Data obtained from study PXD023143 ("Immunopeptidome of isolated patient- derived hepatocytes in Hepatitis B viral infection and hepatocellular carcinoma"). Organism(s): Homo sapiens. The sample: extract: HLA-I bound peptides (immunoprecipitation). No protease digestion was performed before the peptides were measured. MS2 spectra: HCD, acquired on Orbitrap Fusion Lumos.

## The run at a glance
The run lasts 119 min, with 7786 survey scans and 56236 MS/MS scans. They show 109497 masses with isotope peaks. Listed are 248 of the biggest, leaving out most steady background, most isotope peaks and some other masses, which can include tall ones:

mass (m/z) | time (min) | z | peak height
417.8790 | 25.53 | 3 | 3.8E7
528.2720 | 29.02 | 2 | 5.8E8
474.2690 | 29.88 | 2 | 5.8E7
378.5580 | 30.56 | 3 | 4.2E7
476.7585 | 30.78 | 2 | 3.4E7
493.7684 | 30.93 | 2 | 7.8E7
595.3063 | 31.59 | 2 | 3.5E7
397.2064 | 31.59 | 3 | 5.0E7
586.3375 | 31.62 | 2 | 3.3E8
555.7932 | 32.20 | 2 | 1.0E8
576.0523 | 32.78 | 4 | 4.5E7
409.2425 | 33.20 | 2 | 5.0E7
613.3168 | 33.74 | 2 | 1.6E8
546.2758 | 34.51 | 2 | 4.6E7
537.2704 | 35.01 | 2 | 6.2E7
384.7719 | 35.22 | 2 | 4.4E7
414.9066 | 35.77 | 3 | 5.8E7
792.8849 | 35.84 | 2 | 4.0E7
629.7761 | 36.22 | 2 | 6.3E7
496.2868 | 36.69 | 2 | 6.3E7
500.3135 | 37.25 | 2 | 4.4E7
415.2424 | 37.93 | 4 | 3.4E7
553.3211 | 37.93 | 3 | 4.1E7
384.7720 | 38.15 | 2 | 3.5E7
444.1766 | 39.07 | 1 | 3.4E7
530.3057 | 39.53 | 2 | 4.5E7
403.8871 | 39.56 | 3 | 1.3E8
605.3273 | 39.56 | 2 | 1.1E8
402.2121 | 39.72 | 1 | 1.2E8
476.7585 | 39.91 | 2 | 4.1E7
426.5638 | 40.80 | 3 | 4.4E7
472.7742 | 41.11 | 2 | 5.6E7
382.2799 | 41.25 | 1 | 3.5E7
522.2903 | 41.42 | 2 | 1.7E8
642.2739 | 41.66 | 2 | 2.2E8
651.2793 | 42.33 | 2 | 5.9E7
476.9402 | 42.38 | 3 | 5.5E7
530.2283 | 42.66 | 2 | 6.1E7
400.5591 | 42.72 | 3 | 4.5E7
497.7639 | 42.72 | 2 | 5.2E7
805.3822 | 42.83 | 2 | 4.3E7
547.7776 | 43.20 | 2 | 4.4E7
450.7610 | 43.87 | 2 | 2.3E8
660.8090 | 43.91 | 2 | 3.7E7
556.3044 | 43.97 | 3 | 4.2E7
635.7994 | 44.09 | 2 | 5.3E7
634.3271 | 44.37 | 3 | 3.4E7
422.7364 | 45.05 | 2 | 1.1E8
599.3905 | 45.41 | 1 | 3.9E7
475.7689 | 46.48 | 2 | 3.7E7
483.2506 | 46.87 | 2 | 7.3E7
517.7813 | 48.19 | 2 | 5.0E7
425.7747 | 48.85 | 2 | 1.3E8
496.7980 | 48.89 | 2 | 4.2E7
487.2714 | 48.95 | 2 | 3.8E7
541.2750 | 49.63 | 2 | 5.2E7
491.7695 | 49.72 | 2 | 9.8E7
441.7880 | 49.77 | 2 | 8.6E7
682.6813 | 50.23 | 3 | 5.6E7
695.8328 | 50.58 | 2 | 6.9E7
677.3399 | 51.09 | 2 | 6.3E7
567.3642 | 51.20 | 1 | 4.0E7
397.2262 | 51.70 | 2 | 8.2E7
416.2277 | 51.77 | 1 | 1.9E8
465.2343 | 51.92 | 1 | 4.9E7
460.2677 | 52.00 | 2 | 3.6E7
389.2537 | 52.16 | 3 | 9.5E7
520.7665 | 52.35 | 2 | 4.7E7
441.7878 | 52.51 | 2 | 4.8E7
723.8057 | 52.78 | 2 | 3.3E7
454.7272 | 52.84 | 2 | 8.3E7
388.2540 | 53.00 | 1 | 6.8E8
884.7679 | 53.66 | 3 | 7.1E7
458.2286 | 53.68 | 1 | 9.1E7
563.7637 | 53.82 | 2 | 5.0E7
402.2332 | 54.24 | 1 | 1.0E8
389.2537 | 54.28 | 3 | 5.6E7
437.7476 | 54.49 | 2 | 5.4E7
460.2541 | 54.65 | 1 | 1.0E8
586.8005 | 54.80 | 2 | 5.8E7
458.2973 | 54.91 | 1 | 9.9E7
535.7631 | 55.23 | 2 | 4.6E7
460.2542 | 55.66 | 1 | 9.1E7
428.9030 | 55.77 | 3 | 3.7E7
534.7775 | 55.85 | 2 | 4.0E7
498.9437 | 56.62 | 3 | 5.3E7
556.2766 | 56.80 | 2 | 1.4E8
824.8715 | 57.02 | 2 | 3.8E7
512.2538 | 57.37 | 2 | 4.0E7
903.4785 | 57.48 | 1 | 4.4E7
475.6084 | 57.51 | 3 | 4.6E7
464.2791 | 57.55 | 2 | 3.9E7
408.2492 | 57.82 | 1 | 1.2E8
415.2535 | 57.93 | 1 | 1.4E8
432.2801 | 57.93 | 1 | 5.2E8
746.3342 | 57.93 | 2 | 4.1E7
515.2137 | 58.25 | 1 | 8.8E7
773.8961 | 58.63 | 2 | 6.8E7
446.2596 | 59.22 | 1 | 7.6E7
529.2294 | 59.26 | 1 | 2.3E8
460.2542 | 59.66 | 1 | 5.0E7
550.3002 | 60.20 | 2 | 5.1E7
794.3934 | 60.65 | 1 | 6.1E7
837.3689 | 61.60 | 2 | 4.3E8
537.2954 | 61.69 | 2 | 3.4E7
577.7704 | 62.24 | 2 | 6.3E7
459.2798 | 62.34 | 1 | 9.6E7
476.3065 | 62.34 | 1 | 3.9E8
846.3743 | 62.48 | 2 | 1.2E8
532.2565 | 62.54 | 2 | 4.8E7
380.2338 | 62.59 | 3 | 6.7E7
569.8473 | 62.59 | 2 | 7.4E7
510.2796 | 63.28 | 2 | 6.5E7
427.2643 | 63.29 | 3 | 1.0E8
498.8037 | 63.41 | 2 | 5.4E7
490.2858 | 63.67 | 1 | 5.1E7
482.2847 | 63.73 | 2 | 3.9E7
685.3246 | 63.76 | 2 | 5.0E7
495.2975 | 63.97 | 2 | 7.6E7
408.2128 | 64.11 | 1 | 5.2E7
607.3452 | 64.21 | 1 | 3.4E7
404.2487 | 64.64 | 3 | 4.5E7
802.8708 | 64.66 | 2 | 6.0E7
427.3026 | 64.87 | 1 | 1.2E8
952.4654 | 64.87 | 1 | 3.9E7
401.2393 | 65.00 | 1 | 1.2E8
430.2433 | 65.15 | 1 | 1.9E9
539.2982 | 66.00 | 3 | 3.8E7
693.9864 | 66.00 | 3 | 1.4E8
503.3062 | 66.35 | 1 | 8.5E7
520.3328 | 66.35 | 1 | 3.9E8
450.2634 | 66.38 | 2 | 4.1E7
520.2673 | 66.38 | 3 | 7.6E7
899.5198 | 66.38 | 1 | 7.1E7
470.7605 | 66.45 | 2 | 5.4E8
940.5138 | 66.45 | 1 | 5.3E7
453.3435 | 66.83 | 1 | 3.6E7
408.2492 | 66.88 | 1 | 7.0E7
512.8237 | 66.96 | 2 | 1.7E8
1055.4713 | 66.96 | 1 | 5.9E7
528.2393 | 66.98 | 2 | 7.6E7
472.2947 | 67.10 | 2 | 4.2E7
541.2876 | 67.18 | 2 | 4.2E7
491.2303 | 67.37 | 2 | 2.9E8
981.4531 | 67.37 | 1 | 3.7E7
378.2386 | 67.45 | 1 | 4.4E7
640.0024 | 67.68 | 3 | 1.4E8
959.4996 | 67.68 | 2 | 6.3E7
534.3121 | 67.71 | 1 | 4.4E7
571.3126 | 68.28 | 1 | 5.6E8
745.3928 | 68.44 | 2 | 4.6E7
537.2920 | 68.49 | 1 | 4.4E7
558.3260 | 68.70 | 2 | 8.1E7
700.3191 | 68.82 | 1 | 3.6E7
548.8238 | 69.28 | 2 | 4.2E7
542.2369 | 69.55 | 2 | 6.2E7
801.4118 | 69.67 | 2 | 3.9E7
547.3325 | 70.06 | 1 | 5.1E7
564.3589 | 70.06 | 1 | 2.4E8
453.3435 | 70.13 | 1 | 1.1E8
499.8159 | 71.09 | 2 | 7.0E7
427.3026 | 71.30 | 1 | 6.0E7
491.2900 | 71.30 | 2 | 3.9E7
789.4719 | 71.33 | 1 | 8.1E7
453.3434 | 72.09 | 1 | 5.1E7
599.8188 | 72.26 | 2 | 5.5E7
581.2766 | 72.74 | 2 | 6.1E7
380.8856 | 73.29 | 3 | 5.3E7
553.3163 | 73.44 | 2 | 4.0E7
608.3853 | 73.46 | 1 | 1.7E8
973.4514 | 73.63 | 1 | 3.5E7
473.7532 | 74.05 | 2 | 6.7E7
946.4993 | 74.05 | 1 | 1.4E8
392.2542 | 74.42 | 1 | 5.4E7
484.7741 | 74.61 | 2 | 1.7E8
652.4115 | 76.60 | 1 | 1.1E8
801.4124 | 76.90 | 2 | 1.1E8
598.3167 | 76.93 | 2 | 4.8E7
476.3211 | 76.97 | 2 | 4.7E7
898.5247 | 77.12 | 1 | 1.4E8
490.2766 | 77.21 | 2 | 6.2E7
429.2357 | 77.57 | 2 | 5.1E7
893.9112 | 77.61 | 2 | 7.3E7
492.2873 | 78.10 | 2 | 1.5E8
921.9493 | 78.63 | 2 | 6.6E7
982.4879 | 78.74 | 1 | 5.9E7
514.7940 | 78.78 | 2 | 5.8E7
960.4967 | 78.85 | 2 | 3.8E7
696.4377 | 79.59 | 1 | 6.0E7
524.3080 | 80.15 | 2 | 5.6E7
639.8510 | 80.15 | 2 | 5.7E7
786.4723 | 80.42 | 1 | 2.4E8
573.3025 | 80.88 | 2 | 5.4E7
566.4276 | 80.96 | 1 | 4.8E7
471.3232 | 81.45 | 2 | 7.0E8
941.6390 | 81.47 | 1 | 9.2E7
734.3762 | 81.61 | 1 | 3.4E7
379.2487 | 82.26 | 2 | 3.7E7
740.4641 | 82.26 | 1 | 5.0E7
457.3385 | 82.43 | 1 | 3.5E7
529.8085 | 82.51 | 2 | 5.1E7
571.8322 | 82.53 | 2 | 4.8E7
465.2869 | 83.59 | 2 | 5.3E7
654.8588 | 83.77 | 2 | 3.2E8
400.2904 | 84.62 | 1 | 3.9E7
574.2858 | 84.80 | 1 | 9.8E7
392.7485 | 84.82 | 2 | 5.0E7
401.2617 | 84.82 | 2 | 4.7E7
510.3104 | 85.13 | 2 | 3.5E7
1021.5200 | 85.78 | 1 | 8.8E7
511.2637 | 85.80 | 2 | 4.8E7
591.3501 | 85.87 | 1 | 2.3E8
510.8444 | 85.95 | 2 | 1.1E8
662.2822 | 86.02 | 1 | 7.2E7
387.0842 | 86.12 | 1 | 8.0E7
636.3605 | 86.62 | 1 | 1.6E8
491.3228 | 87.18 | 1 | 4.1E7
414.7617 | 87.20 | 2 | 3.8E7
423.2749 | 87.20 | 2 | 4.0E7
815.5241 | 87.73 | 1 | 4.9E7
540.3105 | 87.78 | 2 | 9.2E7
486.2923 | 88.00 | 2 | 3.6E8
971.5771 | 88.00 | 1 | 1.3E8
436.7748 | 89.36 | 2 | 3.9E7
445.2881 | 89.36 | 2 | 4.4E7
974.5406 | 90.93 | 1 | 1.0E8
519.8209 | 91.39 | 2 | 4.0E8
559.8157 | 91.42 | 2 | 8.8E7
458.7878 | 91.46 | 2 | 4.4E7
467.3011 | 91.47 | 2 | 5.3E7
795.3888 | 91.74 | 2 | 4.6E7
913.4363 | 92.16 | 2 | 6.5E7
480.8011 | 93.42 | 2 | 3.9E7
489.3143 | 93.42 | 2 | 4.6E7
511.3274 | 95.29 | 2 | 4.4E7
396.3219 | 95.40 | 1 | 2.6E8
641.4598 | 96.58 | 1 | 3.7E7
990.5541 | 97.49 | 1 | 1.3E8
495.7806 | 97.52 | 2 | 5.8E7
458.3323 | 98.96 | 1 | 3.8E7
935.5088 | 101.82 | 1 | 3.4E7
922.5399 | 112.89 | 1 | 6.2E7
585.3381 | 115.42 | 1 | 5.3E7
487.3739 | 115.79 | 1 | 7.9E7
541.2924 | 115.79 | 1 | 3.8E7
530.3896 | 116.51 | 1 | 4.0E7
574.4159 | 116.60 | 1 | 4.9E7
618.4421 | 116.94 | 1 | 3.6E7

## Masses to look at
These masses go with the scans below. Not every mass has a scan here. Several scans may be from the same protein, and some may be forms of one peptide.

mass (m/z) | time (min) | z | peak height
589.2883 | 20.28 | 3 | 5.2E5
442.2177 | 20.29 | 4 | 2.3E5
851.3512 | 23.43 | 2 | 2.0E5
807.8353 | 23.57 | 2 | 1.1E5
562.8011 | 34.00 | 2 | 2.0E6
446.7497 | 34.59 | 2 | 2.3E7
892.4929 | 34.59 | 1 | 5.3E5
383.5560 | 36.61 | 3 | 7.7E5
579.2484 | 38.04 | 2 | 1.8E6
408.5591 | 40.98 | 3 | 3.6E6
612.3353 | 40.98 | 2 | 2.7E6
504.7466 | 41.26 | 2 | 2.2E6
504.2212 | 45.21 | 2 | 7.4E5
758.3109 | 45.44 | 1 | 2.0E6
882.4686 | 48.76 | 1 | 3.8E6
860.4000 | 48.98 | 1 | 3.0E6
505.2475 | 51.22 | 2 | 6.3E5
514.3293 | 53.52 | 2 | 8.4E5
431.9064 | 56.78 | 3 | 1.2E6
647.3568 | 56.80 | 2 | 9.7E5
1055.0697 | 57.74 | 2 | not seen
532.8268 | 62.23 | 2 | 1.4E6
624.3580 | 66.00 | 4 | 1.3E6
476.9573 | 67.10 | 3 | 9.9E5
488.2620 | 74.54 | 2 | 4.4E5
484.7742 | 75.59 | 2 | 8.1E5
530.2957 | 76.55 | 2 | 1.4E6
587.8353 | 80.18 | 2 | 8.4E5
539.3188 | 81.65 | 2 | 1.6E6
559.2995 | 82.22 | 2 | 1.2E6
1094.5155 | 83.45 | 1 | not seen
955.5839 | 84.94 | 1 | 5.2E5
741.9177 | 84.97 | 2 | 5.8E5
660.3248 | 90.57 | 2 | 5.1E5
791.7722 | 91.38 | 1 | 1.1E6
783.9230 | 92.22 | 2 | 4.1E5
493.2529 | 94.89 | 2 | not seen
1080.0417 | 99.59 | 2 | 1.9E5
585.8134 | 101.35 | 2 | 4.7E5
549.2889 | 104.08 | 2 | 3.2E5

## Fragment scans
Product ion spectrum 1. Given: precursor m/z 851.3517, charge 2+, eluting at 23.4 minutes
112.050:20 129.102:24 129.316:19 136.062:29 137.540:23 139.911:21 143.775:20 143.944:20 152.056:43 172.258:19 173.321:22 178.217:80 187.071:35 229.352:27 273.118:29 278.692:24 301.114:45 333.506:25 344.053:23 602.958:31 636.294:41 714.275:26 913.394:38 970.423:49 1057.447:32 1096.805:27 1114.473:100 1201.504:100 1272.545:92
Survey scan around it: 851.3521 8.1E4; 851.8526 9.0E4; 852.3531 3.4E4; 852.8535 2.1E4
Suggested sequence: GGGEEASGSGGGYGGGSGKSS
How sure: probable, 90%
Competing matches: none close
From: Keratin, type I cytoskeletal 9 (KRT9, P35527) (or a close relative), a common contaminant
What each peak is: 636.294 y8+; 913.394 y11+; 970.423 y12+; 1057.447 y13+; 1114.473 y14+; 1201.504 y15+; 1272.545 y16+; 301.114 b4+; 714.275 b9-H2O+; 273.118 a4+; 187.071 GE internal

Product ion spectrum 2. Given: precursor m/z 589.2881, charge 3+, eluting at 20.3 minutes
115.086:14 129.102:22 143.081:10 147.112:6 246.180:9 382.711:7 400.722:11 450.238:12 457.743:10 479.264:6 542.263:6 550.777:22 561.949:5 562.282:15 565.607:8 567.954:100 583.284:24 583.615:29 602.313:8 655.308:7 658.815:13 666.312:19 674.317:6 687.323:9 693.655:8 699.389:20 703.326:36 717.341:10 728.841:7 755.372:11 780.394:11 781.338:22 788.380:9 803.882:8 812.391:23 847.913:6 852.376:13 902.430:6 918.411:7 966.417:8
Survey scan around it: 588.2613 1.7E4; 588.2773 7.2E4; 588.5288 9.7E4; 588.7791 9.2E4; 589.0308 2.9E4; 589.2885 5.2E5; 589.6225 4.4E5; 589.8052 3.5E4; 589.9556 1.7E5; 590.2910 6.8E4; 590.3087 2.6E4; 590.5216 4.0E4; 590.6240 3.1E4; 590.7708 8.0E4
Suggested sequence: AANSRAKTNADTDGM(ox)VK
How sure: secure, 99%
Competing matches: none close
From: Dihydrolipoyl dehydrogenase, mitochondrial (DLD, P09622)
What each peak is: 147.112 y1+; 246.180 y2+; 450.238 y4+; 666.312 y6+; 781.338 y7+; 852.376 y8+; 966.417 y9+; 755.372 y14++; 812.391 y15++; 847.913 y16++; 565.607 y16+++; 143.081 b2+; 699.389 b7+; 400.722 b8++; 457.743 b9++; 550.777 b11++; 658.815 b13++; 687.323 b14++; 129.102 y1-H2O+; 602.313 y6-CH4SO+; 717.341 y7-CH4SO+; 788.380 y8-CH4SO+; 780.394 y15-CH4SO++; 803.882 y15-NH3++; 542.263 b11-NH3++; 115.086 a2+; 567.954 precursor-CH4SO+++; 583.284 precursor-H2O+++; 583.615 precursor-NH3+++

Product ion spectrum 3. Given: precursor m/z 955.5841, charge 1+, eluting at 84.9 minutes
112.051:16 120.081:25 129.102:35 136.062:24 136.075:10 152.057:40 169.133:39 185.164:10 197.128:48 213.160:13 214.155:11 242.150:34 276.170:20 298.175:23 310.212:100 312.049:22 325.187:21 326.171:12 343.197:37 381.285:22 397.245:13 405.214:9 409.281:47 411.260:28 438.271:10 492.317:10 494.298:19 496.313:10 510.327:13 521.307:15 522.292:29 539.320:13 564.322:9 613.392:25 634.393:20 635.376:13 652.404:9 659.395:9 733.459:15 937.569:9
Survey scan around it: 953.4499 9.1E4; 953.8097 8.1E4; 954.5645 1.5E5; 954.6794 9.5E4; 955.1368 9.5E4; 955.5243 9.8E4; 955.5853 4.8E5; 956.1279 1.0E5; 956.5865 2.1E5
Suggested sequence: QLTPVLVSV
How sure: secure, 99%
Competing matches: none close
From: ATP-binding cassette sub-family C member 2 (ABCC2, Q92887)
What each peak is: 613.392 y6+; 242.150 b2+; 343.197 b3+; 539.320 b5+; 652.404 b6+; 521.307 b5-H2O+; 522.292 b5-NH3+; 634.393 b6-H2O+; 635.376 b6-NH3+; 733.459 b7-H2O+; 214.155 a2+; 937.569 precursor-H2O+; 298.175 TPV internal; 310.212 PVL internal; 409.281 PVLV internal; 411.260 LTPV internal; 496.313 PVLVS internal

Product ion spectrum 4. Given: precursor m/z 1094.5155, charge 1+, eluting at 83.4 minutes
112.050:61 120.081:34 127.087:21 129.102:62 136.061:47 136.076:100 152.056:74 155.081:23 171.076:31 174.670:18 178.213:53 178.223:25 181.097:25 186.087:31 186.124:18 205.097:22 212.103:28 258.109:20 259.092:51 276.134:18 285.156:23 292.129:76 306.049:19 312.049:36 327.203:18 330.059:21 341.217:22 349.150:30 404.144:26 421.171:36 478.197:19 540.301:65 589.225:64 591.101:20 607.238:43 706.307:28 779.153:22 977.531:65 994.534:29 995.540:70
Suggested sequence: EEYQGVIAW
How sure: probable, 90%
Competing matches: none close
From: ETS domain-containing transcription factor ERF (ERF, P50548) (or a close relative)
What each peak is: 205.097 y1+; 276.134 y2+; 259.092 b2+; 607.238 b5+; 706.307 b6+; 589.225 b5-H2O+; 285.156 QGV internal; 341.217 GVIA internal; 349.150 YQG internal; 421.171 EYQ internal; 478.197 EYQG internal; 136.076 imm. Y

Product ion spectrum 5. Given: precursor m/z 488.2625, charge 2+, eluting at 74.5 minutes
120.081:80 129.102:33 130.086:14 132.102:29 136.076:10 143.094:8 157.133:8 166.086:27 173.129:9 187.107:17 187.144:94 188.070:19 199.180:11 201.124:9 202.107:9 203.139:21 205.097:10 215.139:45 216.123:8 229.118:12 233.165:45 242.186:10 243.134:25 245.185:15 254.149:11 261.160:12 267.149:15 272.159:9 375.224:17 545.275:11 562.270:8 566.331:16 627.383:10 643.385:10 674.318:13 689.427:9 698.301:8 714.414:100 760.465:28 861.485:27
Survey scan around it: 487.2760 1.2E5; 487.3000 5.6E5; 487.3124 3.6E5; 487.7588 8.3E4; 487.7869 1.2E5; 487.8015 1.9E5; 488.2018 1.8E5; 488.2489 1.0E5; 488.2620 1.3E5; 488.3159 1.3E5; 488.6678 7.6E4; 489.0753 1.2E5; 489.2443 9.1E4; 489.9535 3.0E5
Suggested sequence: ALM(ox)NVEVAL
How sure: probable, 90%
Competing matches: none close
From: Histone-lysine N-methyltransferase 2D (KMT2D, O14686)
What each peak is: 132.102 y1+; 203.139 y2+; 545.275 b5+; 674.318 b6+; 157.133 a2+

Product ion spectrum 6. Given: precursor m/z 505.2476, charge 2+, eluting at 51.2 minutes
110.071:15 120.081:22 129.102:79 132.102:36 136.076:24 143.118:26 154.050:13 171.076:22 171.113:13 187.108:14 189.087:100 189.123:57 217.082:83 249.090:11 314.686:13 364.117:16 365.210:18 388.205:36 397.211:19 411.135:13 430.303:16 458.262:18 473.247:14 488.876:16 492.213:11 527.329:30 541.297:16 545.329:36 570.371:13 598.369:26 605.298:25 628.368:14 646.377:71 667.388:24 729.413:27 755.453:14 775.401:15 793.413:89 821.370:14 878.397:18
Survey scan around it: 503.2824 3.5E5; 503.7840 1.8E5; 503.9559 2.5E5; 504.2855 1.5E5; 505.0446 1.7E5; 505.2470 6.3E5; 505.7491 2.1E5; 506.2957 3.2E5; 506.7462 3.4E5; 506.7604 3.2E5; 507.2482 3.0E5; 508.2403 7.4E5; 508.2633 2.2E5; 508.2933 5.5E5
Suggested sequence: SEM(ox)TDKLGL
How sure: secure, 99%
Competing matches: none close
From: ADP-ribosylation factor 4 (ARF4, P18085)
What each peak is: 132.102 y1+; 189.123 y2+; 430.303 y4+; 545.329 y5+; 646.377 y6+; 793.413 y7+; 397.211 y7++; 217.082 b2+; 364.117 b3+; 821.370 b7+; 878.397 b8+; 171.113 y2-H2O+; 628.368 y6-H2O+; 314.686 y6-H2O++; 729.413 y7-CH4SO+; 775.401 y7-H2O+; 365.210 y7-CH4SO++; 388.205 y7-H2O++; 189.087 a2+; 473.247 precursor-CH4SO++; 249.090 M(ox)T internal; 458.262 TDKL internal; 492.213 M(ox)TDK internal

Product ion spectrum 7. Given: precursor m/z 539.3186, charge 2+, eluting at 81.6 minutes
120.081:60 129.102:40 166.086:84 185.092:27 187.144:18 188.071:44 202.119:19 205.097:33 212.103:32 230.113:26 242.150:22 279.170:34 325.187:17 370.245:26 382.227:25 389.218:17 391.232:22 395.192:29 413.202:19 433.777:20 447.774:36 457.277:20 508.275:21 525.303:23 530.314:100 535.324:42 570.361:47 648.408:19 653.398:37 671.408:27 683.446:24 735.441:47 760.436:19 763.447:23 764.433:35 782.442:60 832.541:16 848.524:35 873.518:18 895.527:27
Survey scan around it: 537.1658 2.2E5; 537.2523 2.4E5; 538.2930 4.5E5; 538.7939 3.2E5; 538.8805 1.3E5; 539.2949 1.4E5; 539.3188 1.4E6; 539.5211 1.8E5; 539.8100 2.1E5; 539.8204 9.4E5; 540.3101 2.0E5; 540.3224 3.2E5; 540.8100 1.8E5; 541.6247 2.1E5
Suggested sequence: QTLSLKQLF
How sure: secure, 99%
Competing matches: none close
From: Structural maintenance of chromosomes protein 3 (SMC3, Q9UQE7)
What each peak is: 166.086 y1+; 279.170 y2+; 535.324 y4+; 648.408 y5+; 735.441 y6+; 848.524 y7+; 230.113 b2+; 671.408 b6+; 389.218 y3-H2O+; 212.103 b2-H2O+; 325.187 b3-H2O+; 413.202 b4-NH3+; 525.303 b5-H2O+; 653.398 b6-H2O+; 782.442 b7-NH3+; 391.232 b7-H2O++; 895.527 b8-NH3+; 447.774 b8-H2O++; 202.119 a2+; 530.314 precursor-H2O++; 242.150 QL internal; 370.245 LKQ internal; 457.277 SLKQ internal; 120.081 imm. F

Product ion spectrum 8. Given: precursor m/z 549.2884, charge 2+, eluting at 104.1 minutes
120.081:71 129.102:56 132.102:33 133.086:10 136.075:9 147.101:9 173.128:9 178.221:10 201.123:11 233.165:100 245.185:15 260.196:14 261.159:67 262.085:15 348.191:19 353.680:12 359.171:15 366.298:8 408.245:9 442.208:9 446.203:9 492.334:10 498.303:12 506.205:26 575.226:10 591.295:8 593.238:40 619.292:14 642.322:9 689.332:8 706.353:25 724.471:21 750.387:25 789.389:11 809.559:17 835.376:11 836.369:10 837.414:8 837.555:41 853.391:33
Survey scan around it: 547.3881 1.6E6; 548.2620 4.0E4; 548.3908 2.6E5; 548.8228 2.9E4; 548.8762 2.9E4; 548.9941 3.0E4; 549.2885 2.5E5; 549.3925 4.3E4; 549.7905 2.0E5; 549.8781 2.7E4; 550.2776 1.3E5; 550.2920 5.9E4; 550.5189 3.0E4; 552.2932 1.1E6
Suggested sequence: FLSPFNM(ox)IL
How sure: secure, 99%
Competing matches: none close
From: PRA1 family protein 3 (ARL6IP5, O75915)
What each peak is: 132.102 y1+; 245.185 y2+; 750.387 y6+; 837.414 y7+; 261.159 b2+; 348.191 b3+; 706.353 b6+; 853.391 b7+; 689.332 b6-NH3+; 789.389 b7-CH4SO+; 835.376 b7-H2O+; 836.369 b7-NH3+; 233.165 a2+; 173.128 LS-CO internal; 201.123 LS internal; 262.085 NM(ox) internal; 359.171 PFN internal; 446.203 SPFN internal; 506.205 PFNM(ox) internal; 619.292 PFNM(ox)I internal; 120.081 imm. F

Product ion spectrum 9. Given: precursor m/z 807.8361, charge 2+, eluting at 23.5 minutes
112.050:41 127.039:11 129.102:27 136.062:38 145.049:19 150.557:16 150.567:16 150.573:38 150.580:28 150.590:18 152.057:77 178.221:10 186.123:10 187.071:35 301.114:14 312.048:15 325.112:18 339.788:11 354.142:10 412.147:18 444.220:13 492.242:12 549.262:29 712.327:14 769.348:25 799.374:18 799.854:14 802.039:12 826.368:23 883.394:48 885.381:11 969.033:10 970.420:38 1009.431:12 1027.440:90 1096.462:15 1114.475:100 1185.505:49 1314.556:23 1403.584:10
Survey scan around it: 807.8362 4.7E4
Against scan 1, this peptide measures about 87.03 Da lighter. Shared peaks include that scan's b4+. Moved by the same mass: that scan's y8+ to 549.262 (y7+ here), y11+ to 826.368 (y10+ here), y12+ to 883.394 (y11+ here), y13+ to 970.420 (y12+ here), y14+ to 1027.440 (y13+ here).
Suggested sequence: GGGEEASGSGGGYGGGSGKS
How sure: secure, 99%
Competing matches: none close
From: Keratin, type I cytoskeletal 9 (KRT9, P35527) (or a close relative), a common contaminant
What each peak is: 492.242 y6+; 549.262 y7+; 712.327 y8+; 769.348 y9+; 826.368 y10+; 883.394 y11+; 970.420 y12+; 1027.440 y13+; 1114.475 y14+; 1185.505 y15+; 1314.556 y16+; 301.114 b4+; 1009.431 y13-H2O+; 1096.462 y14-H2O+; 412.147 b5-H2O+; 186.123 GK internal; 187.071 GE internal

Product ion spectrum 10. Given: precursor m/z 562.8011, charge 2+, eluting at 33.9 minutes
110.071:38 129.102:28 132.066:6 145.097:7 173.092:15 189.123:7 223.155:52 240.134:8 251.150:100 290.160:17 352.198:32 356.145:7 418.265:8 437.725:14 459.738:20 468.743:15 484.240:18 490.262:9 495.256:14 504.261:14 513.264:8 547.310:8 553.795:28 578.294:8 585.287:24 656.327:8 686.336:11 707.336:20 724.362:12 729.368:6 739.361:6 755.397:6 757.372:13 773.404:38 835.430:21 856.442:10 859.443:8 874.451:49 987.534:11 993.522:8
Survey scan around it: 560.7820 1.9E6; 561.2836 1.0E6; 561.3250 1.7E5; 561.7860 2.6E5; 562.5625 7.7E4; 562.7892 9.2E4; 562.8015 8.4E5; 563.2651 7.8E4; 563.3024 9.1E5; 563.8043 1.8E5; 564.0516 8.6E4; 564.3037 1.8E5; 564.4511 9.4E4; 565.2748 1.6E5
Suggested sequence: HLTPEEKTAV
How sure: secure, 99%
Competing matches: none close
From: Hemoglobin subunit delta (HBD, P02042) (or a close relative)
What each peak is: 189.123 y2+; 418.265 y4+; 547.310 y5+; 773.404 y7+; 874.451 y8+; 437.725 y8++; 987.534 y9+; 251.150 b2+; 352.198 b3+; 578.294 b5+; 707.336 b6+; 835.430 b7+; 468.743 b8++; 504.261 b9++; 755.397 y7-H2O+; 856.442 y8-H2O+; 459.738 b8-H2O++; 495.256 b9-H2O++; 223.155 a2+; 553.795 precursor-H2O++; 145.097 TA-CO internal; 173.092 TA internal; 356.145 PEE internal; 484.240 PEEK internal; 585.287 PEEKT internal; 656.327 PEEKTA internal; 110.071 imm. H

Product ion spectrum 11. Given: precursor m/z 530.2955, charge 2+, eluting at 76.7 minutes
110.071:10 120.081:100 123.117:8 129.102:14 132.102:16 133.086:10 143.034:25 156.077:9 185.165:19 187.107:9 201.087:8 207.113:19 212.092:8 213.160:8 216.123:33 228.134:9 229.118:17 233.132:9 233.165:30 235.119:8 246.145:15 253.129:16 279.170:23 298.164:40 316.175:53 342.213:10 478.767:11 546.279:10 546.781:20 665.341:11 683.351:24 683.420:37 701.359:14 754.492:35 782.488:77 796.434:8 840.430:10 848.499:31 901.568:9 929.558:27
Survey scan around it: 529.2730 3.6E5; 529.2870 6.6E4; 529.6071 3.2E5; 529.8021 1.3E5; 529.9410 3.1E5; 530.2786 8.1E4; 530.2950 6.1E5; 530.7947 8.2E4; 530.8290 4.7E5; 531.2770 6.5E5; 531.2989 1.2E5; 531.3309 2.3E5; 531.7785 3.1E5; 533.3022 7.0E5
Suggested sequence: HLFTTTINL
How sure: probable, 90%
Competing matches: none close
From: Tight junction protein 1 (TJP1, Q07157)
What each peak is: 132.102 y1+; 246.145 y2+; 701.359 b6+; 228.134 y2-H2O+; 229.118 y2-NH3+; 683.351 b6-H2O+; 796.434 b7-H2O+; 110.071 imm. H; 120.081 imm. F

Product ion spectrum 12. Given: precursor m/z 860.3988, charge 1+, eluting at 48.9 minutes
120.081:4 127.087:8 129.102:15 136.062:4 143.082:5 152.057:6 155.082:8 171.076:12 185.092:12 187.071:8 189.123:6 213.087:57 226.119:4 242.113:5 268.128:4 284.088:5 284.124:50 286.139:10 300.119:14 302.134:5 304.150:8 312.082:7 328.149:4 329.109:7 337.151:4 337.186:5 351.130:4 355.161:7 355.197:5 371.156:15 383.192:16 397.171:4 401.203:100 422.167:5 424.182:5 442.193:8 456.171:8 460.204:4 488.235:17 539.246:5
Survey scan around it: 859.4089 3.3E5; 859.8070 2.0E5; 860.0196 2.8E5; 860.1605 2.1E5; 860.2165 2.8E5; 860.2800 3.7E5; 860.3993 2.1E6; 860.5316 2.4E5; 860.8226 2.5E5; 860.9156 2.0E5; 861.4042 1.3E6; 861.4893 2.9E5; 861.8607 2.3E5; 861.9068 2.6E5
Suggested sequence: GDLSSPDAV
How sure: favoured, 80%
Competing matches: EGVSSPPTS (outside chance, 20%)
Different peptides fit this precursor.
From: Hemoglobin subunit delta (HBD, P02042) (or a close relative), if the peptide is right
What each peak is (top candidate): 189.123 y2+; 304.150 y3+; 401.203 y4+; 488.235 y5+; 286.139 b3+; 460.204 b5+; 383.192 y4-H2O+; 355.161 b4-H2O+; 442.193 b5-H2O+; 539.246 b6-H2O+; 284.124 PDA internal; 300.119 SPD internal; 371.156 SPDA internal

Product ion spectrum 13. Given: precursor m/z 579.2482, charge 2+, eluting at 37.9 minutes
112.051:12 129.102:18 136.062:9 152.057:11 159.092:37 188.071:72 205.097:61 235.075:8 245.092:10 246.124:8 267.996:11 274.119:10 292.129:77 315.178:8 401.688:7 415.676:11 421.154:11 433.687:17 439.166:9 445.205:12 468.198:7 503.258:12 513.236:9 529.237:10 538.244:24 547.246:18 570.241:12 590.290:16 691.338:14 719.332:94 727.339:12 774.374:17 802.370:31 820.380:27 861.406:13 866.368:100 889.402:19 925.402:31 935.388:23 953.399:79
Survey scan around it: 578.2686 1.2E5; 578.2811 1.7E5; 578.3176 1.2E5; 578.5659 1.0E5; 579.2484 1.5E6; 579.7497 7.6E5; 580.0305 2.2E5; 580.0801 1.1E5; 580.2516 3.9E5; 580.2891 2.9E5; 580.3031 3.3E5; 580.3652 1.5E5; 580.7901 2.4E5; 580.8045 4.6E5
Suggested sequence: ASRTSSEM(ox)SW
How sure: secure, 99%
Competing matches: none close
From: Thioredoxin-interacting protein (TXNIP, Q9H3M7)
What each peak is: 205.097 y1+; 292.129 y2+; 439.166 y3+; 315.178 b3+; 503.258 b5+; 590.290 b6+; 719.332 b7+; 866.368 b8+; 433.687 b8++; 953.399 b9+; 274.119 y2-H2O+; 421.154 y3-H2O+; 802.370 b8-CH4SO+; 889.402 b9-CH4SO+; 935.388 b9-H2O+; 468.198 b9-H2O++; 691.338 a7+; 925.402 a9+; 547.246 precursor-CH4SO++; 570.241 precursor-H2O++; 235.075 M(ox)S internal; 159.092 imm. W

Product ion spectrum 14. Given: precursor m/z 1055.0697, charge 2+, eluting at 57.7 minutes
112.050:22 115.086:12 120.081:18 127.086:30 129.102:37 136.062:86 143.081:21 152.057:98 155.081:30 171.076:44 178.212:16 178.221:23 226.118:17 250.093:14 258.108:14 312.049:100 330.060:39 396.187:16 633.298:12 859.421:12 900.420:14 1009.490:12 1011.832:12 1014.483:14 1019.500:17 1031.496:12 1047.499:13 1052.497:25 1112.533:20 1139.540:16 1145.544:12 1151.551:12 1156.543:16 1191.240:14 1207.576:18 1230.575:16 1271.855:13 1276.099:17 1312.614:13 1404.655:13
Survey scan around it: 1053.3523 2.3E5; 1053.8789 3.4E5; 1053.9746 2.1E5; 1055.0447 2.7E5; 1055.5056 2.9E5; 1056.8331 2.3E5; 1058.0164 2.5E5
Suggested sequence: no peptide assigned

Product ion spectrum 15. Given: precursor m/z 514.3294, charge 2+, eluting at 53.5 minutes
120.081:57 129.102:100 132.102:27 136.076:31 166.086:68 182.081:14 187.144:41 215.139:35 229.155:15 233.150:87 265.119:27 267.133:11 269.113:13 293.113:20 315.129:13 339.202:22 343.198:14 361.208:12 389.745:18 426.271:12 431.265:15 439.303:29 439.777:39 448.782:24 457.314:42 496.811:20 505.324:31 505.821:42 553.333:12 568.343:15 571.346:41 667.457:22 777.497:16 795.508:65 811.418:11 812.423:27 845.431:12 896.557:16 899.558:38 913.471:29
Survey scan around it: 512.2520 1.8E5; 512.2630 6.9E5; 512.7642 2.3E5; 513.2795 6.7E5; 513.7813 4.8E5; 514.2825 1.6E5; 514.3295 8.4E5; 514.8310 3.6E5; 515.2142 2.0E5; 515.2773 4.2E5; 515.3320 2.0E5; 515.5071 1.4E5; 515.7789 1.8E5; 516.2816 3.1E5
Suggested sequence: KSKLPLQTI
How sure: secure, 99%
Competing matches: none close
From: Protein HID1 (HID1, Q8IV36)
What each peak is: 132.102 y1+; 233.150 y2+; 361.208 y3+; 571.346 y5+; 899.558 y8+; 457.314 b4+; 667.457 b6+; 795.508 b7+; 896.557 b8+; 448.782 b8++; 215.139 y2-H2O+; 343.198 y3-H2O+; 553.333 y5-H2O+; 439.303 b4-H2O+; 777.497 b7-H2O+; 389.745 b7-NH3++; 439.777 b8-H2O++; 505.324 precursor-H2O++; 505.821 precursor-NH3++; 339.202 PLQ internal; 426.271 SKLP internal

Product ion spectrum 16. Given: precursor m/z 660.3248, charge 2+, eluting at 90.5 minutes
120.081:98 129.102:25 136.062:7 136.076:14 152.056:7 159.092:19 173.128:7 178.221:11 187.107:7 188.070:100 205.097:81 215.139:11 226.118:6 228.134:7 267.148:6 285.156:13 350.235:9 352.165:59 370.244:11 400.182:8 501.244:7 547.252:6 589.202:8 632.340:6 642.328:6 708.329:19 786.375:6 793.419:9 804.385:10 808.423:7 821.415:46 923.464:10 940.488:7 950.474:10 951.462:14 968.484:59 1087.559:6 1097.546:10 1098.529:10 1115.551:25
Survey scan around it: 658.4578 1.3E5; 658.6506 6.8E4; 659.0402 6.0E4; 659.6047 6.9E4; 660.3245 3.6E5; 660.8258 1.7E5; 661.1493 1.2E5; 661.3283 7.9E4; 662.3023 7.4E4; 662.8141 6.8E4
Suggested sequence: KTYNSNLFFW
How sure: probable, 90%
Competing matches: none close
From: Probable serine carboxypeptidase CPVL (CPVL, Q9H3G5)
What each peak is: 205.097 y1+; 352.165 y2+; 708.329 b6+; 821.415 b7+; 968.484 b8+; 1115.551 b9+; 804.385 b7-NH3+; 950.474 b8-H2O+; 951.462 b8-NH3+; 1097.546 b9-H2O+; 1098.529 b9-NH3+; 793.419 a7+; 940.488 a8+; 1087.559 a9+; 228.134 NL internal; 120.081 imm. F; 136.076 imm. Y; 159.092 imm. W

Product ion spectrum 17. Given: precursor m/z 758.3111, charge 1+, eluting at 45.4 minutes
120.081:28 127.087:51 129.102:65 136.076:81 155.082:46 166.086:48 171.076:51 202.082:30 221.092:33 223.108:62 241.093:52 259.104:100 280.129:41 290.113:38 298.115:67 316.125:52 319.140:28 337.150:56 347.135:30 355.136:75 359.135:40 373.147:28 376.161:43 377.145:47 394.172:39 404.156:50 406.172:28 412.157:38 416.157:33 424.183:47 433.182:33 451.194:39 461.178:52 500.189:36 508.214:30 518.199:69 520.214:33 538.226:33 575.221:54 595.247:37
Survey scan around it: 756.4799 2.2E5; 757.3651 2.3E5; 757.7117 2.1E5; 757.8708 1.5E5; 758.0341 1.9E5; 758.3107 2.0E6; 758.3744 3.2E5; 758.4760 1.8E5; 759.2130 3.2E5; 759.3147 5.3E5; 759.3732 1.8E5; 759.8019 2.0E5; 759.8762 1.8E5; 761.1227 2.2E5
Suggested sequence: YGGGSGGGF
How sure: secure, 99%
Competing matches: none close
From: Keratin, type I cytoskeletal 9 (KRT9, P35527) (or a close relative), a common contaminant
What each peak is: 166.086 y1+; 223.108 y2+; 280.129 y3+; 337.150 y4+; 424.183 y5+; 538.226 y7+; 595.247 y8+; 221.092 b2+; 319.140 y4-H2O+; 406.172 y5-H2O+; 520.214 y7-H2O+; 404.156 b5-H2O+; 461.178 b6-H2O+; 518.199 b7-H2O+; 575.221 b8-H2O+; 202.082 GGS internal; 259.104 GGGS internal; 120.081 imm. F; 136.076 imm. Y

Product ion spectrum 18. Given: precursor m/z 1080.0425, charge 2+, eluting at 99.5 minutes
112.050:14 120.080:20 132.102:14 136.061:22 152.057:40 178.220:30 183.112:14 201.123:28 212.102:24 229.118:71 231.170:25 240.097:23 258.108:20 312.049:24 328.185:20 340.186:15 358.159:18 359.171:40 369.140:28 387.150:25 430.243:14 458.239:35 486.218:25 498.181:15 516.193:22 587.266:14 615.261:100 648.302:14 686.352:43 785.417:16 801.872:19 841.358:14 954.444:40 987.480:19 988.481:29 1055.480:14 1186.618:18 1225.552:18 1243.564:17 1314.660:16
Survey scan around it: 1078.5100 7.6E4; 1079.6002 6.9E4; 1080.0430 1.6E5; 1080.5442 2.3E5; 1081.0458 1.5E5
Suggested sequence: VEEQEPELTSTPNFVVEVI
How sure: secure, 99%
Competing matches: none close
From: Complement component 1 Q subcomponent-binding protein, mitochondrial (C1QBP, Q07021)
What each peak is: 132.102 y1+; 231.170 y2+; 229.118 b2+; 358.159 b3+; 486.218 b4+; 615.261 b5+; 841.358 b7+; 954.444 b8+; 1055.480 b9+; 1243.564 b11+; 1225.552 b11-H2O+; 201.123 a2+; 587.266 a5+; 328.185 VVE internal; 340.186 PEL internal; 359.171 PNF internal; 369.140 EEQ-H2O internal; 387.150 EEQ internal; 458.239 PNFV internal; 516.193 EEQE internal; 686.352 PNFVVE internal; 120.080 imm. F

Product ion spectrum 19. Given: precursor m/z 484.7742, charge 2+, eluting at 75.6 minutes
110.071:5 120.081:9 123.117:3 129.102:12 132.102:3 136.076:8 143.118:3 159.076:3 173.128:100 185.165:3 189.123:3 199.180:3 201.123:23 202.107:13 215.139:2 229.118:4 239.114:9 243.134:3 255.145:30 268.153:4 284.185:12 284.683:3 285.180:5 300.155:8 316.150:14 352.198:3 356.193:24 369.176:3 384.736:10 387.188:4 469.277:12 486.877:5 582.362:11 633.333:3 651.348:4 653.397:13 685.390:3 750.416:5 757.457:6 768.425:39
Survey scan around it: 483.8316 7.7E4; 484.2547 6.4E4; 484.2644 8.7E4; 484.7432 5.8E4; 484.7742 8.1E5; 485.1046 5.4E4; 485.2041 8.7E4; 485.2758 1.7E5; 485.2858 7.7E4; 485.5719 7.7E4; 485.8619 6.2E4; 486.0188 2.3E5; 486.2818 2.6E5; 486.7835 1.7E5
Suggested sequence: SLDALITHV
How sure: secure, 99%
Competing matches: none close
From: All-trans-retinol dehydrogenase [NAD(+)] ADH1B (ADH1B, P00325) (or a close relative)
What each peak is: 255.145 y2+; 356.193 y3+; 469.277 y4+; 582.362 y5+; 653.397 y6+; 768.425 y7+; 201.123 b2+; 316.150 b3+; 387.188 b4+; 750.416 y7-H2O+; 369.176 b4-H2O+; 173.128 a2+; 215.139 IT internal; 229.118 LD internal; 239.114 TH internal; 300.155 LDA internal; 352.198 ITH internal; 110.071 imm. H

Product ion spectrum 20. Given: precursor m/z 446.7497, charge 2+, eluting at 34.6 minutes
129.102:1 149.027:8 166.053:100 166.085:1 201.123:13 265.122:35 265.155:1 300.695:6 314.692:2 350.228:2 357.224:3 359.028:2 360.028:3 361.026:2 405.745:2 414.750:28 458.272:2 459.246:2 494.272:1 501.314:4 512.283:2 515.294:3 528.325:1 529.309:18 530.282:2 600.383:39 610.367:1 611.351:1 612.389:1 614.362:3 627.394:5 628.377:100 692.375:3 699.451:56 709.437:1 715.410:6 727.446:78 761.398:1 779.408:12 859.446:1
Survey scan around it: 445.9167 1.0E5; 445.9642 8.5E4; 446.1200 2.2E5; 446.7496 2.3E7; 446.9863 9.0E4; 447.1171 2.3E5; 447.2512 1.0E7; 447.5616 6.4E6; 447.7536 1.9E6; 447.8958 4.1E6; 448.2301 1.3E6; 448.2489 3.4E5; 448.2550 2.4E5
Suggested sequence: ISRTAVVM(ox)
How sure: secure, 99%
Competing matches: none close
From: Splicing factor 3B subunit 1 (SF3B1, O75533)
What each peak is: 166.053 y1+; 265.122 y2+; 692.375 y6+; 779.408 y7+; 201.123 b2+; 357.224 b3+; 458.272 b4+; 529.309 b5+; 265.155 b5++; 628.377 b6+; 314.692 b6++; 727.446 b7+; 715.410 y7-CH4SO+; 761.398 y7-H2O+; 512.283 b5-NH3+; 610.367 b6-H2O+; 611.351 b6-NH3+; 709.437 b7-H2O+; 501.314 a5+; 600.383 a6+; 699.451 a7+; 414.750 precursor-CH4SO++

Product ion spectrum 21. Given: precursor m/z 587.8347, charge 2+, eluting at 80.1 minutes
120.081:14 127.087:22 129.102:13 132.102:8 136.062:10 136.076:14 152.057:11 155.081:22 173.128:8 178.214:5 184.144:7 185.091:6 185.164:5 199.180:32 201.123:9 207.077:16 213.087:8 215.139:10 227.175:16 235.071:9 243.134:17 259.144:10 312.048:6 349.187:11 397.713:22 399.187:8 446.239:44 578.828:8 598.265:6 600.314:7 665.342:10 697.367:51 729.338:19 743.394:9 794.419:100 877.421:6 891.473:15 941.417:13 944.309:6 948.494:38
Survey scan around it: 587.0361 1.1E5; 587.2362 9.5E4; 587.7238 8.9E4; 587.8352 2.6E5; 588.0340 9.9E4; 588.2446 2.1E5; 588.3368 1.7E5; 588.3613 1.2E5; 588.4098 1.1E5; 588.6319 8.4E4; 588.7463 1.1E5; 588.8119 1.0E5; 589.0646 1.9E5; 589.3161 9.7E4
Suggested sequence: ILGPPPPSFHL
How sure: secure, 99%
Competing matches: none close
From: Matrin-3 (MATR3, P43243)
What each peak is: 132.102 y1+; 600.314 y5+; 697.367 y6+; 349.187 y6++; 794.419 y7+; 397.713 y7++; 891.473 y8+; 446.239 y8++; 948.494 y9+; 227.175 b2+; 199.180 a2+; 578.828 precursor-H2O++; 127.087 GP-CO internal; 155.081 GP internal; 185.091 PS internal; 120.081 imm. F

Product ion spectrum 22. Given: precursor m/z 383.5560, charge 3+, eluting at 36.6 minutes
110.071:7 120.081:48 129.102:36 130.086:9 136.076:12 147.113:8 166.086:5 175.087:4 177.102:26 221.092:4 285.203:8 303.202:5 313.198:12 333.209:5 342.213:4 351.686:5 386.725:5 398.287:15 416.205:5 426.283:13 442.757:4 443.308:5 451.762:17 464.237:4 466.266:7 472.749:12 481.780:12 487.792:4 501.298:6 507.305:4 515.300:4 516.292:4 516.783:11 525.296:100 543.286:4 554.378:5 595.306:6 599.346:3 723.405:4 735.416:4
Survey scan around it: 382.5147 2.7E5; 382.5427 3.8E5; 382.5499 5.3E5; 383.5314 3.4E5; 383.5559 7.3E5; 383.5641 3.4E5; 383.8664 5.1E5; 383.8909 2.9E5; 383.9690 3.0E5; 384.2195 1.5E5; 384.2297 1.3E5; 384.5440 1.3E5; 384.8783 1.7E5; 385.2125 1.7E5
Suggested sequence: VSARIDRKGF
How sure: secure, 99%
Competing matches: none close
From: Thioredoxin-interacting protein (TXNIP, Q9H3M7)
What each peak is: 166.086 y1+; 507.305 y4+; 735.416 y6+; 481.780 y8++; 525.296 y9++; 516.292 y9-H2O++; 516.783 y9-NH3++; 285.203 RK internal; 120.081 imm. F

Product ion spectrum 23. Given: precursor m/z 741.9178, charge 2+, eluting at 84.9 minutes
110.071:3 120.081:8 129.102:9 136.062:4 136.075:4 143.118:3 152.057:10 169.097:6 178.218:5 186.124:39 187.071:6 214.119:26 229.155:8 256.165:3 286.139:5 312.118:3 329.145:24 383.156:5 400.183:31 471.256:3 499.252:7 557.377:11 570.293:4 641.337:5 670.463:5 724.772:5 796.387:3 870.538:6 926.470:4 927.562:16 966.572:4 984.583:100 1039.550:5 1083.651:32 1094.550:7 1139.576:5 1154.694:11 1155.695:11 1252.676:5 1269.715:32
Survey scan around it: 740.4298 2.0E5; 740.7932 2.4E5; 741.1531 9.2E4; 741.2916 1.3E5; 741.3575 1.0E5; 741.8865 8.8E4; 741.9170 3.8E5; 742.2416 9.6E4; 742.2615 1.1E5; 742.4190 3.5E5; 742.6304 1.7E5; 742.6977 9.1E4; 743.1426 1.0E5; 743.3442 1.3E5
Suggested sequence: NVDAVGGEALGRLLV
How sure: secure, 99%
Competing matches: none close
From: Hemoglobin subunit delta (HBD, P02042) (or a close relative)
What each peak is: 557.377 y5+; 670.463 y6+; 870.538 y8+; 927.562 y9+; 984.583 y10+; 1083.651 y11+; 1154.694 y12+; 1269.715 y13+; 214.119 b2+; 329.145 b3+; 400.183 b4+; 499.252 b5+; 1139.576 b12+; 570.293 b12++; 966.572 y10-H2O+; 312.118 b3-NH3+; 383.156 b4-NH3+; 186.124 a2+; 471.256 a5+; 187.071 DA internal; 286.139 VDA internal; 1155.695 y12+ 13C

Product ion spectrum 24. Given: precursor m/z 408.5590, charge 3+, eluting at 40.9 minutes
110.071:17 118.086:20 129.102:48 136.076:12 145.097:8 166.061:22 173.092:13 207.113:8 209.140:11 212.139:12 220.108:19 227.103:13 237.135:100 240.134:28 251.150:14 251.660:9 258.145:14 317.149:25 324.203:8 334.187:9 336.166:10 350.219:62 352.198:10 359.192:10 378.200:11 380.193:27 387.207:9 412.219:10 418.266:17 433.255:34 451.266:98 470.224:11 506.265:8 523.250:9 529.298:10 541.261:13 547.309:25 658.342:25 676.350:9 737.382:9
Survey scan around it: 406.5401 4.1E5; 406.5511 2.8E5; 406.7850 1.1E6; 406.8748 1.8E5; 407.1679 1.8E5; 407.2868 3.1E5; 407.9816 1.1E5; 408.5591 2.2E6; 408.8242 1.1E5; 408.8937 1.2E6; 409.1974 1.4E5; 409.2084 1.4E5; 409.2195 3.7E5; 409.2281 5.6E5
Relative to scan 10, this peptide measures about 99.07 Da heavier. The peaks in common include that scan's y4+ and y5+. Moved by the same mass: scan 10's b2+ to 350.219 (b3+ here), b3+ to 451.266 (b4+ here).
Suggested sequence: VHLTPEEKTAV
How sure: secure, 99%
Competing matches: none close
From: Hemoglobin subunit delta (HBD, P02042) (or a close relative)
What each peak is: 118.086 y1+; 418.266 y4+; 547.309 y5+; 676.350 y6+; 387.207 y7++; 237.135 b2+; 350.219 b3+; 451.266 b4+; 529.298 y5-H2O+; 658.342 y6-H2O+; 378.200 y7-H2O++; 433.255 b4-H2O+; 209.140 a2+; 145.097 TA-CO internal; 173.092 TA internal; 227.103 PE internal; 240.134 EK-H2O internal; 251.150 HL internal; 258.145 EK internal; 334.187 HLT-H2O internal; 352.198 HLT internal; 359.192 EKT internal; 110.071 imm. H

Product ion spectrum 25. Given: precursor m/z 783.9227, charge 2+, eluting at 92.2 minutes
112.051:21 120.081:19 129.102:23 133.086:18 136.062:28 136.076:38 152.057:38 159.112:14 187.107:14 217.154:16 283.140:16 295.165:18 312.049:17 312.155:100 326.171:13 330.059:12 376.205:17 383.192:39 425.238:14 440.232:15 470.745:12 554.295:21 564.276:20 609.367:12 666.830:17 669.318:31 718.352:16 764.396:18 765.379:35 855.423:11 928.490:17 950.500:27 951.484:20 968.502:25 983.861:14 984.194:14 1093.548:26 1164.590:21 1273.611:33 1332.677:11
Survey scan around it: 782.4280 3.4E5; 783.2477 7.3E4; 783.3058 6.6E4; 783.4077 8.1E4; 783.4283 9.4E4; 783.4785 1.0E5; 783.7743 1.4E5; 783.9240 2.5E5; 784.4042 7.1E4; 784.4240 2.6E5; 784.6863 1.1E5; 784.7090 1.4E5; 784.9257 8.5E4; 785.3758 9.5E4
Suggested sequence: SVPANTGLDLPVDAVV
How sure: probable, 90%
Competing matches: none close
From: 4-hydroxy-2-oxoglutarate aldolase, mitochondrial (HOGA1, Q86XE5)
What each peak is: 217.154 y2+; 187.107 b2+; 855.423 b9+; 968.502 b10+; 950.500 b10-H2O+; 951.484 b10-NH3+; 1332.677 b14-H2O+; 159.112 a2+

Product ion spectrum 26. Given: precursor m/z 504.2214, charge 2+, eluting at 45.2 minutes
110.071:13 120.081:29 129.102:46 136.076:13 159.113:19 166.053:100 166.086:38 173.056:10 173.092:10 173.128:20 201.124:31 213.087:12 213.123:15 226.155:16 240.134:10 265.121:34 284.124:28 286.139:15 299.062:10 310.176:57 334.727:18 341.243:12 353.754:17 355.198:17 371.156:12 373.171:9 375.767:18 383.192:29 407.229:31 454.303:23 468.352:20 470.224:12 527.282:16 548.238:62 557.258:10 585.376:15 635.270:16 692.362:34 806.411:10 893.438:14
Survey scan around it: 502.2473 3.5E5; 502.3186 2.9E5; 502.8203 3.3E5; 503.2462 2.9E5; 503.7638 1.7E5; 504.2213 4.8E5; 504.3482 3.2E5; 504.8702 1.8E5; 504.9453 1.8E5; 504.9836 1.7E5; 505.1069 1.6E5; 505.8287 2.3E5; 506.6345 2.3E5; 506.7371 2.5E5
Suggested sequence: GDLSSPDAVM(ox)
How sure: secure, 99%
Competing matches: none close
From: Hemoglobin subunit delta (HBD, P02042) (or a close relative)
What each peak is: 166.053 y1+; 265.121 y2+; 548.238 y5+; 635.270 y6+; 173.056 b2+; 286.139 b3+; 373.171 b4+; 557.258 b6+; 201.124 y2-CH4SO+; 284.124 PDA internal; 371.156 SPDA internal; 383.192 PDAV internal

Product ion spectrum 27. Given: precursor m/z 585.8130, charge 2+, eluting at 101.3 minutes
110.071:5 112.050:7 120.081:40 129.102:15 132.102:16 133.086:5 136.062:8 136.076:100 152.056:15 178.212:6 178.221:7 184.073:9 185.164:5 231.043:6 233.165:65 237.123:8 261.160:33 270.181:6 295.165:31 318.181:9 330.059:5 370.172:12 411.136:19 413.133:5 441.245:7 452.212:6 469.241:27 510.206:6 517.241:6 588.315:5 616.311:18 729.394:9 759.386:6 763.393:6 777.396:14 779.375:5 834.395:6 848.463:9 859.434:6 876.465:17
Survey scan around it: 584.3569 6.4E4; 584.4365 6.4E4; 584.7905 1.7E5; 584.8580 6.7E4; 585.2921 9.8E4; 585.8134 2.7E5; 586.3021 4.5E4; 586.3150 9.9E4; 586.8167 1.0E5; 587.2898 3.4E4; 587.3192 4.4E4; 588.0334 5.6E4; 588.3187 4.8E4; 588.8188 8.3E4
Suggested sequence: FIFPASNVYL
How sure: probable, 90%
Competing matches: none close
From: Ubiquitin carboxyl-terminal hydrolase 9X (USP9X, Q93008)
What each peak is: 132.102 y1+; 295.165 y2+; 763.393 y7+; 261.160 b2+; 777.396 b7+; 876.465 b8+; 759.386 b7-H2O+; 859.434 b8-NH3+; 233.165 a2+; 848.463 a8+; 370.172 PASN internal; 469.241 PASNV internal; 120.081 imm. F; 136.076 imm. Y

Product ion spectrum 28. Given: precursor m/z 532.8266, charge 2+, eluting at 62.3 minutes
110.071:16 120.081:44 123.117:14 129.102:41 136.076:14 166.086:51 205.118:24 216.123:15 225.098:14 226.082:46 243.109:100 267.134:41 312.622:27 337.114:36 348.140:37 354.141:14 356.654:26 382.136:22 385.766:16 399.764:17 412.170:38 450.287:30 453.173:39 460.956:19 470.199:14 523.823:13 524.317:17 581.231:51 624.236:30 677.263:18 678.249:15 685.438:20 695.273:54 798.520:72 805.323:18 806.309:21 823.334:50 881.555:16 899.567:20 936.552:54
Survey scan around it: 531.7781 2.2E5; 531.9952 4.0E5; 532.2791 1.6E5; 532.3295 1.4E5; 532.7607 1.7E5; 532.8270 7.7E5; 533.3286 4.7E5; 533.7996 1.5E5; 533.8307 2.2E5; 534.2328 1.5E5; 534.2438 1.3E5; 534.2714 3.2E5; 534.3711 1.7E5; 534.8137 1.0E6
Suggested sequence: KSIRTVLTF
How sure: secure, 99%
Competing matches: none close
From: All-trans-retinol dehydrogenase [NAD(+)] ADH1B (ADH1B, P00325) (or a close relative)
What each peak is: 166.086 y1+; 267.134 y2+; 936.552 y8+; 685.438 b6+; 798.520 b7+; 399.764 b7++; 899.567 b8+; 450.287 b8++; 881.555 b8-H2O+; 523.823 precursor-H2O++; 524.317 precursor-NH3++; 120.081 imm. F

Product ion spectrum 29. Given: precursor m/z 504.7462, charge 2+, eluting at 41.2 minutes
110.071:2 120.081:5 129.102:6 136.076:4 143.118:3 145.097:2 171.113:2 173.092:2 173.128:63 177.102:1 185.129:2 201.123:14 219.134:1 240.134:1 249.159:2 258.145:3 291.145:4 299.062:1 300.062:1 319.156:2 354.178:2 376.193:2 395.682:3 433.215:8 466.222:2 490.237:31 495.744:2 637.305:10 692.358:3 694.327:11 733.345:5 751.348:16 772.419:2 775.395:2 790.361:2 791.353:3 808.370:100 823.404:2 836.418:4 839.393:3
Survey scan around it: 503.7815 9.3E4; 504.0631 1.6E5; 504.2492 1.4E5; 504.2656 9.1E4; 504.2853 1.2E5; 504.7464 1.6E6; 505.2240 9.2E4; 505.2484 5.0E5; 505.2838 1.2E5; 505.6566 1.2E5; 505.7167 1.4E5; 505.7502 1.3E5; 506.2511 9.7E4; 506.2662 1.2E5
Suggested sequence: SLGGGFGGGSRG
How sure: secure, 99%
Competing matches: none close
From: Keratin, type I cytoskeletal 9 (KRT9, P35527) (or a close relative), a common contaminant
What each peak is: 376.193 y4+; 433.215 y5+; 490.237 y6+; 637.305 y7+; 319.156 y7++; 694.327 y8+; 751.348 y9+; 808.370 y10+; 201.123 b2+; 258.145 b3+; 790.361 y10-H2O+; 395.682 y10-H2O++; 240.134 b3-H2O+; 354.178 b5-H2O+; 173.128 a2+; 495.744 precursor-H2O++; 143.118 LG-CO internal; 171.113 LG internal; 120.081 imm. F

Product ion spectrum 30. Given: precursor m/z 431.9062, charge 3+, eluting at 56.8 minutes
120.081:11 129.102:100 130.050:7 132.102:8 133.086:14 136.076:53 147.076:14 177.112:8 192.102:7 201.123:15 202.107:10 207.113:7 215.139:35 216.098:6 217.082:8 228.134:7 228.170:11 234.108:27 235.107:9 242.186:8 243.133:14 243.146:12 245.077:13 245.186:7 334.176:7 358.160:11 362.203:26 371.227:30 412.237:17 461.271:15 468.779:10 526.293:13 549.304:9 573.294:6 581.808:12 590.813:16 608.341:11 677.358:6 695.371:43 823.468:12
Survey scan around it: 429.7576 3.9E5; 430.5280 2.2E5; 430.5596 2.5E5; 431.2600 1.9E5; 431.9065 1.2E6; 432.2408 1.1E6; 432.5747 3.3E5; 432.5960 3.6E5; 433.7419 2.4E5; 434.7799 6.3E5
Suggested sequence: LEDLKSFVKSQ
How sure: secure, 99%
Competing matches: none close
From: Complement component 1 Q subcomponent-binding protein, mitochondrial (C1QBP, Q07021)
What each peak is: 147.076 y1+; 234.108 y2+; 362.203 y3+; 461.271 y4+; 608.341 y5+; 695.371 y6+; 823.468 y7+; 412.237 y7++; 468.779 y8++; 526.293 y9++; 590.813 y10++; 243.133 b2+; 358.160 b3+; 130.050 y1-NH3+; 216.098 y2-H2O+; 217.082 y2-NH3+; 677.358 y6-H2O+; 581.808 y10-H2O++; 215.139 a2+; 207.113 SF-CO internal; 228.170 VK internal; 235.107 SF internal; 242.186 LK internal; 245.077 ED internal; 334.176 SFV internal; 120.081 imm. F

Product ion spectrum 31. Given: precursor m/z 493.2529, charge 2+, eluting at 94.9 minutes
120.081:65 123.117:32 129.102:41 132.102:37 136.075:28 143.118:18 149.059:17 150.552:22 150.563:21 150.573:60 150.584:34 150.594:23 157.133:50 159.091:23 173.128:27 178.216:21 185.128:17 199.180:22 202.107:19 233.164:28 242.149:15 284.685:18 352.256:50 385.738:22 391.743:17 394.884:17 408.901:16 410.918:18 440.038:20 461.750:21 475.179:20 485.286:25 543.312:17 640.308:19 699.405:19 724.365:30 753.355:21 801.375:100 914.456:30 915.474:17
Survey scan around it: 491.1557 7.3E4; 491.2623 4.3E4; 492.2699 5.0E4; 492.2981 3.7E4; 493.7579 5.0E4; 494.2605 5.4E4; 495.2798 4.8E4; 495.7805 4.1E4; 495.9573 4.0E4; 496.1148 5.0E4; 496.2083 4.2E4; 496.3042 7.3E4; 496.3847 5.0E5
Suggested sequence: no confident match

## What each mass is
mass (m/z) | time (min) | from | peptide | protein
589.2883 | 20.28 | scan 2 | AANSRAKTNADTDGM(ox)VK | DLD
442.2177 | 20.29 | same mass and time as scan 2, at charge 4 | AANSRAKTNADTDGM(ox)VK | DLD
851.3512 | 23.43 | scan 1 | GGGEEASGSGGGYGGGSGKSS | KRT9 (or a close relative), a contaminant
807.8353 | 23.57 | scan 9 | GGGEEASGSGGGYGGGSGKS | KRT9 (or a close relative), a contaminant
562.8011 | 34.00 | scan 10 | HLTPEEKTAV | HBD (or a close relative)
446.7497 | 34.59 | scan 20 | ISRTAVVM(ox) | SF3B1
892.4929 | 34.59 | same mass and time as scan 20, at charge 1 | ISRTAVVM(ox) | SF3B1
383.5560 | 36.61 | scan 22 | VSARIDRKGF | TXNIP
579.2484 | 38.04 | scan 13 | ASRTSSEM(ox)SW | TXNIP
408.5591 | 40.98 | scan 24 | VHLTPEEKTAV | HBD (or a close relative)
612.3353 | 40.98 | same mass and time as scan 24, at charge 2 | VHLTPEEKTAV | HBD (or a close relative)
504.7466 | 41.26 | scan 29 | SLGGGFGGGSRG | KRT9 (or a close relative), a contaminant
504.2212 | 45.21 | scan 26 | GDLSSPDAVM(ox) | HBD (or a close relative)
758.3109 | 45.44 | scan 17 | YGGGSGGGF | KRT9 (or a close relative), a contaminant
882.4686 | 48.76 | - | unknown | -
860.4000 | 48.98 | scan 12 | GDLSSPDAV (uncertain) | HBD (or a close relative), if the peptide is right
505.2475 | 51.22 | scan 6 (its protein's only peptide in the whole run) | SEM(ox)TDKLGL | ARF4 (rests on one peptide)
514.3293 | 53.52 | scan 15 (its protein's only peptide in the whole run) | KSKLPLQTI | HID1 (rests on one peptide)
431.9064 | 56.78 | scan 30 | LEDLKSFVKSQ | C1QBP
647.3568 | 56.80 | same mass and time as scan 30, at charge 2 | LEDLKSFVKSQ | C1QBP
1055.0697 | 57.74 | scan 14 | unknown | -
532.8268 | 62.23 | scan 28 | KSIRTVLTF | ADH1B (or a close relative)
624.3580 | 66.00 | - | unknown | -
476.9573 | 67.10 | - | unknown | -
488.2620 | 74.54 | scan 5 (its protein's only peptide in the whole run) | ALM(ox)NVEVAL | KMT2D (rests on one peptide)
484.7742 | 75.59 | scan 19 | SLDALITHV | ADH1B (or a close relative)
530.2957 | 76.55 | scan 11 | HLFTTTINL | TJP1
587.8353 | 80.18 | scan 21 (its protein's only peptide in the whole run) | ILGPPPPSFHL | MATR3 (rests on one peptide)
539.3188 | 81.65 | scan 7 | QTLSLKQLF | SMC3
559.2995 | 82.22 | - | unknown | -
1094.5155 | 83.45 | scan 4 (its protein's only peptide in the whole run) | EEYQGVIAW | ERF (or a close relative) (rests on one peptide)
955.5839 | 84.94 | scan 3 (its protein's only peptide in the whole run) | QLTPVLVSV | ABCC2 (rests on one peptide)
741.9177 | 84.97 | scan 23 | NVDAVGGEALGRLLV | HBD (or a close relative)
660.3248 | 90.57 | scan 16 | KTYNSNLFFW | CPVL
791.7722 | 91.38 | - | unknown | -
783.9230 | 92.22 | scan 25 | SVPANTGLDLPVDAVV | HOGA1
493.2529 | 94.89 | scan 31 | unknown | -
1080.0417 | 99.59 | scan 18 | VEEQEPELTSTPNFVVEVI | C1QBP
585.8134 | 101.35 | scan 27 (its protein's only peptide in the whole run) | FIFPASNVYL | USP9X (rests on one peptide)
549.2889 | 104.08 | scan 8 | FLSPFNM(ox)IL | ARL6IP5

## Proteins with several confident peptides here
- Scans 1, 9, 17 and 29: 4 peptides of Keratin, type I cytoskeletal 9 (KRT9, P35527), a common contaminant. These scans cover residues 73-81, 85-96 and 601-621 of its 623 residues.
- Scans 10, 23, 24 and 26: 4 peptides of Hemoglobin subunit delta (HBD, P02042). These scans cover residues 2-12, 20-34 and 47-56 of its 147 residues. Scan 12 may belong here too.
- Scans 13 and 22: 2 peptides of Thioredoxin-interacting protein (TXNIP, Q9H3M7). These scans cover residues 180-189 and 310-319 of its 391 residues.
- Scans 18 and 30: 2 peptides of Complement component 1 Q subcomponent-binding protein, mitochondrial (C1QBP, Q07021). These scans cover residues 155-173 and 272-282 of its 282 residues.
- Scans 19 and 28: 2 peptides of All-trans-retinol dehydrogenase [NAD(+)] ADH1B (ADH1B, P00325). These scans cover residues 342-350 and 367-375 of its 375 residues. Each could also come from a close relative.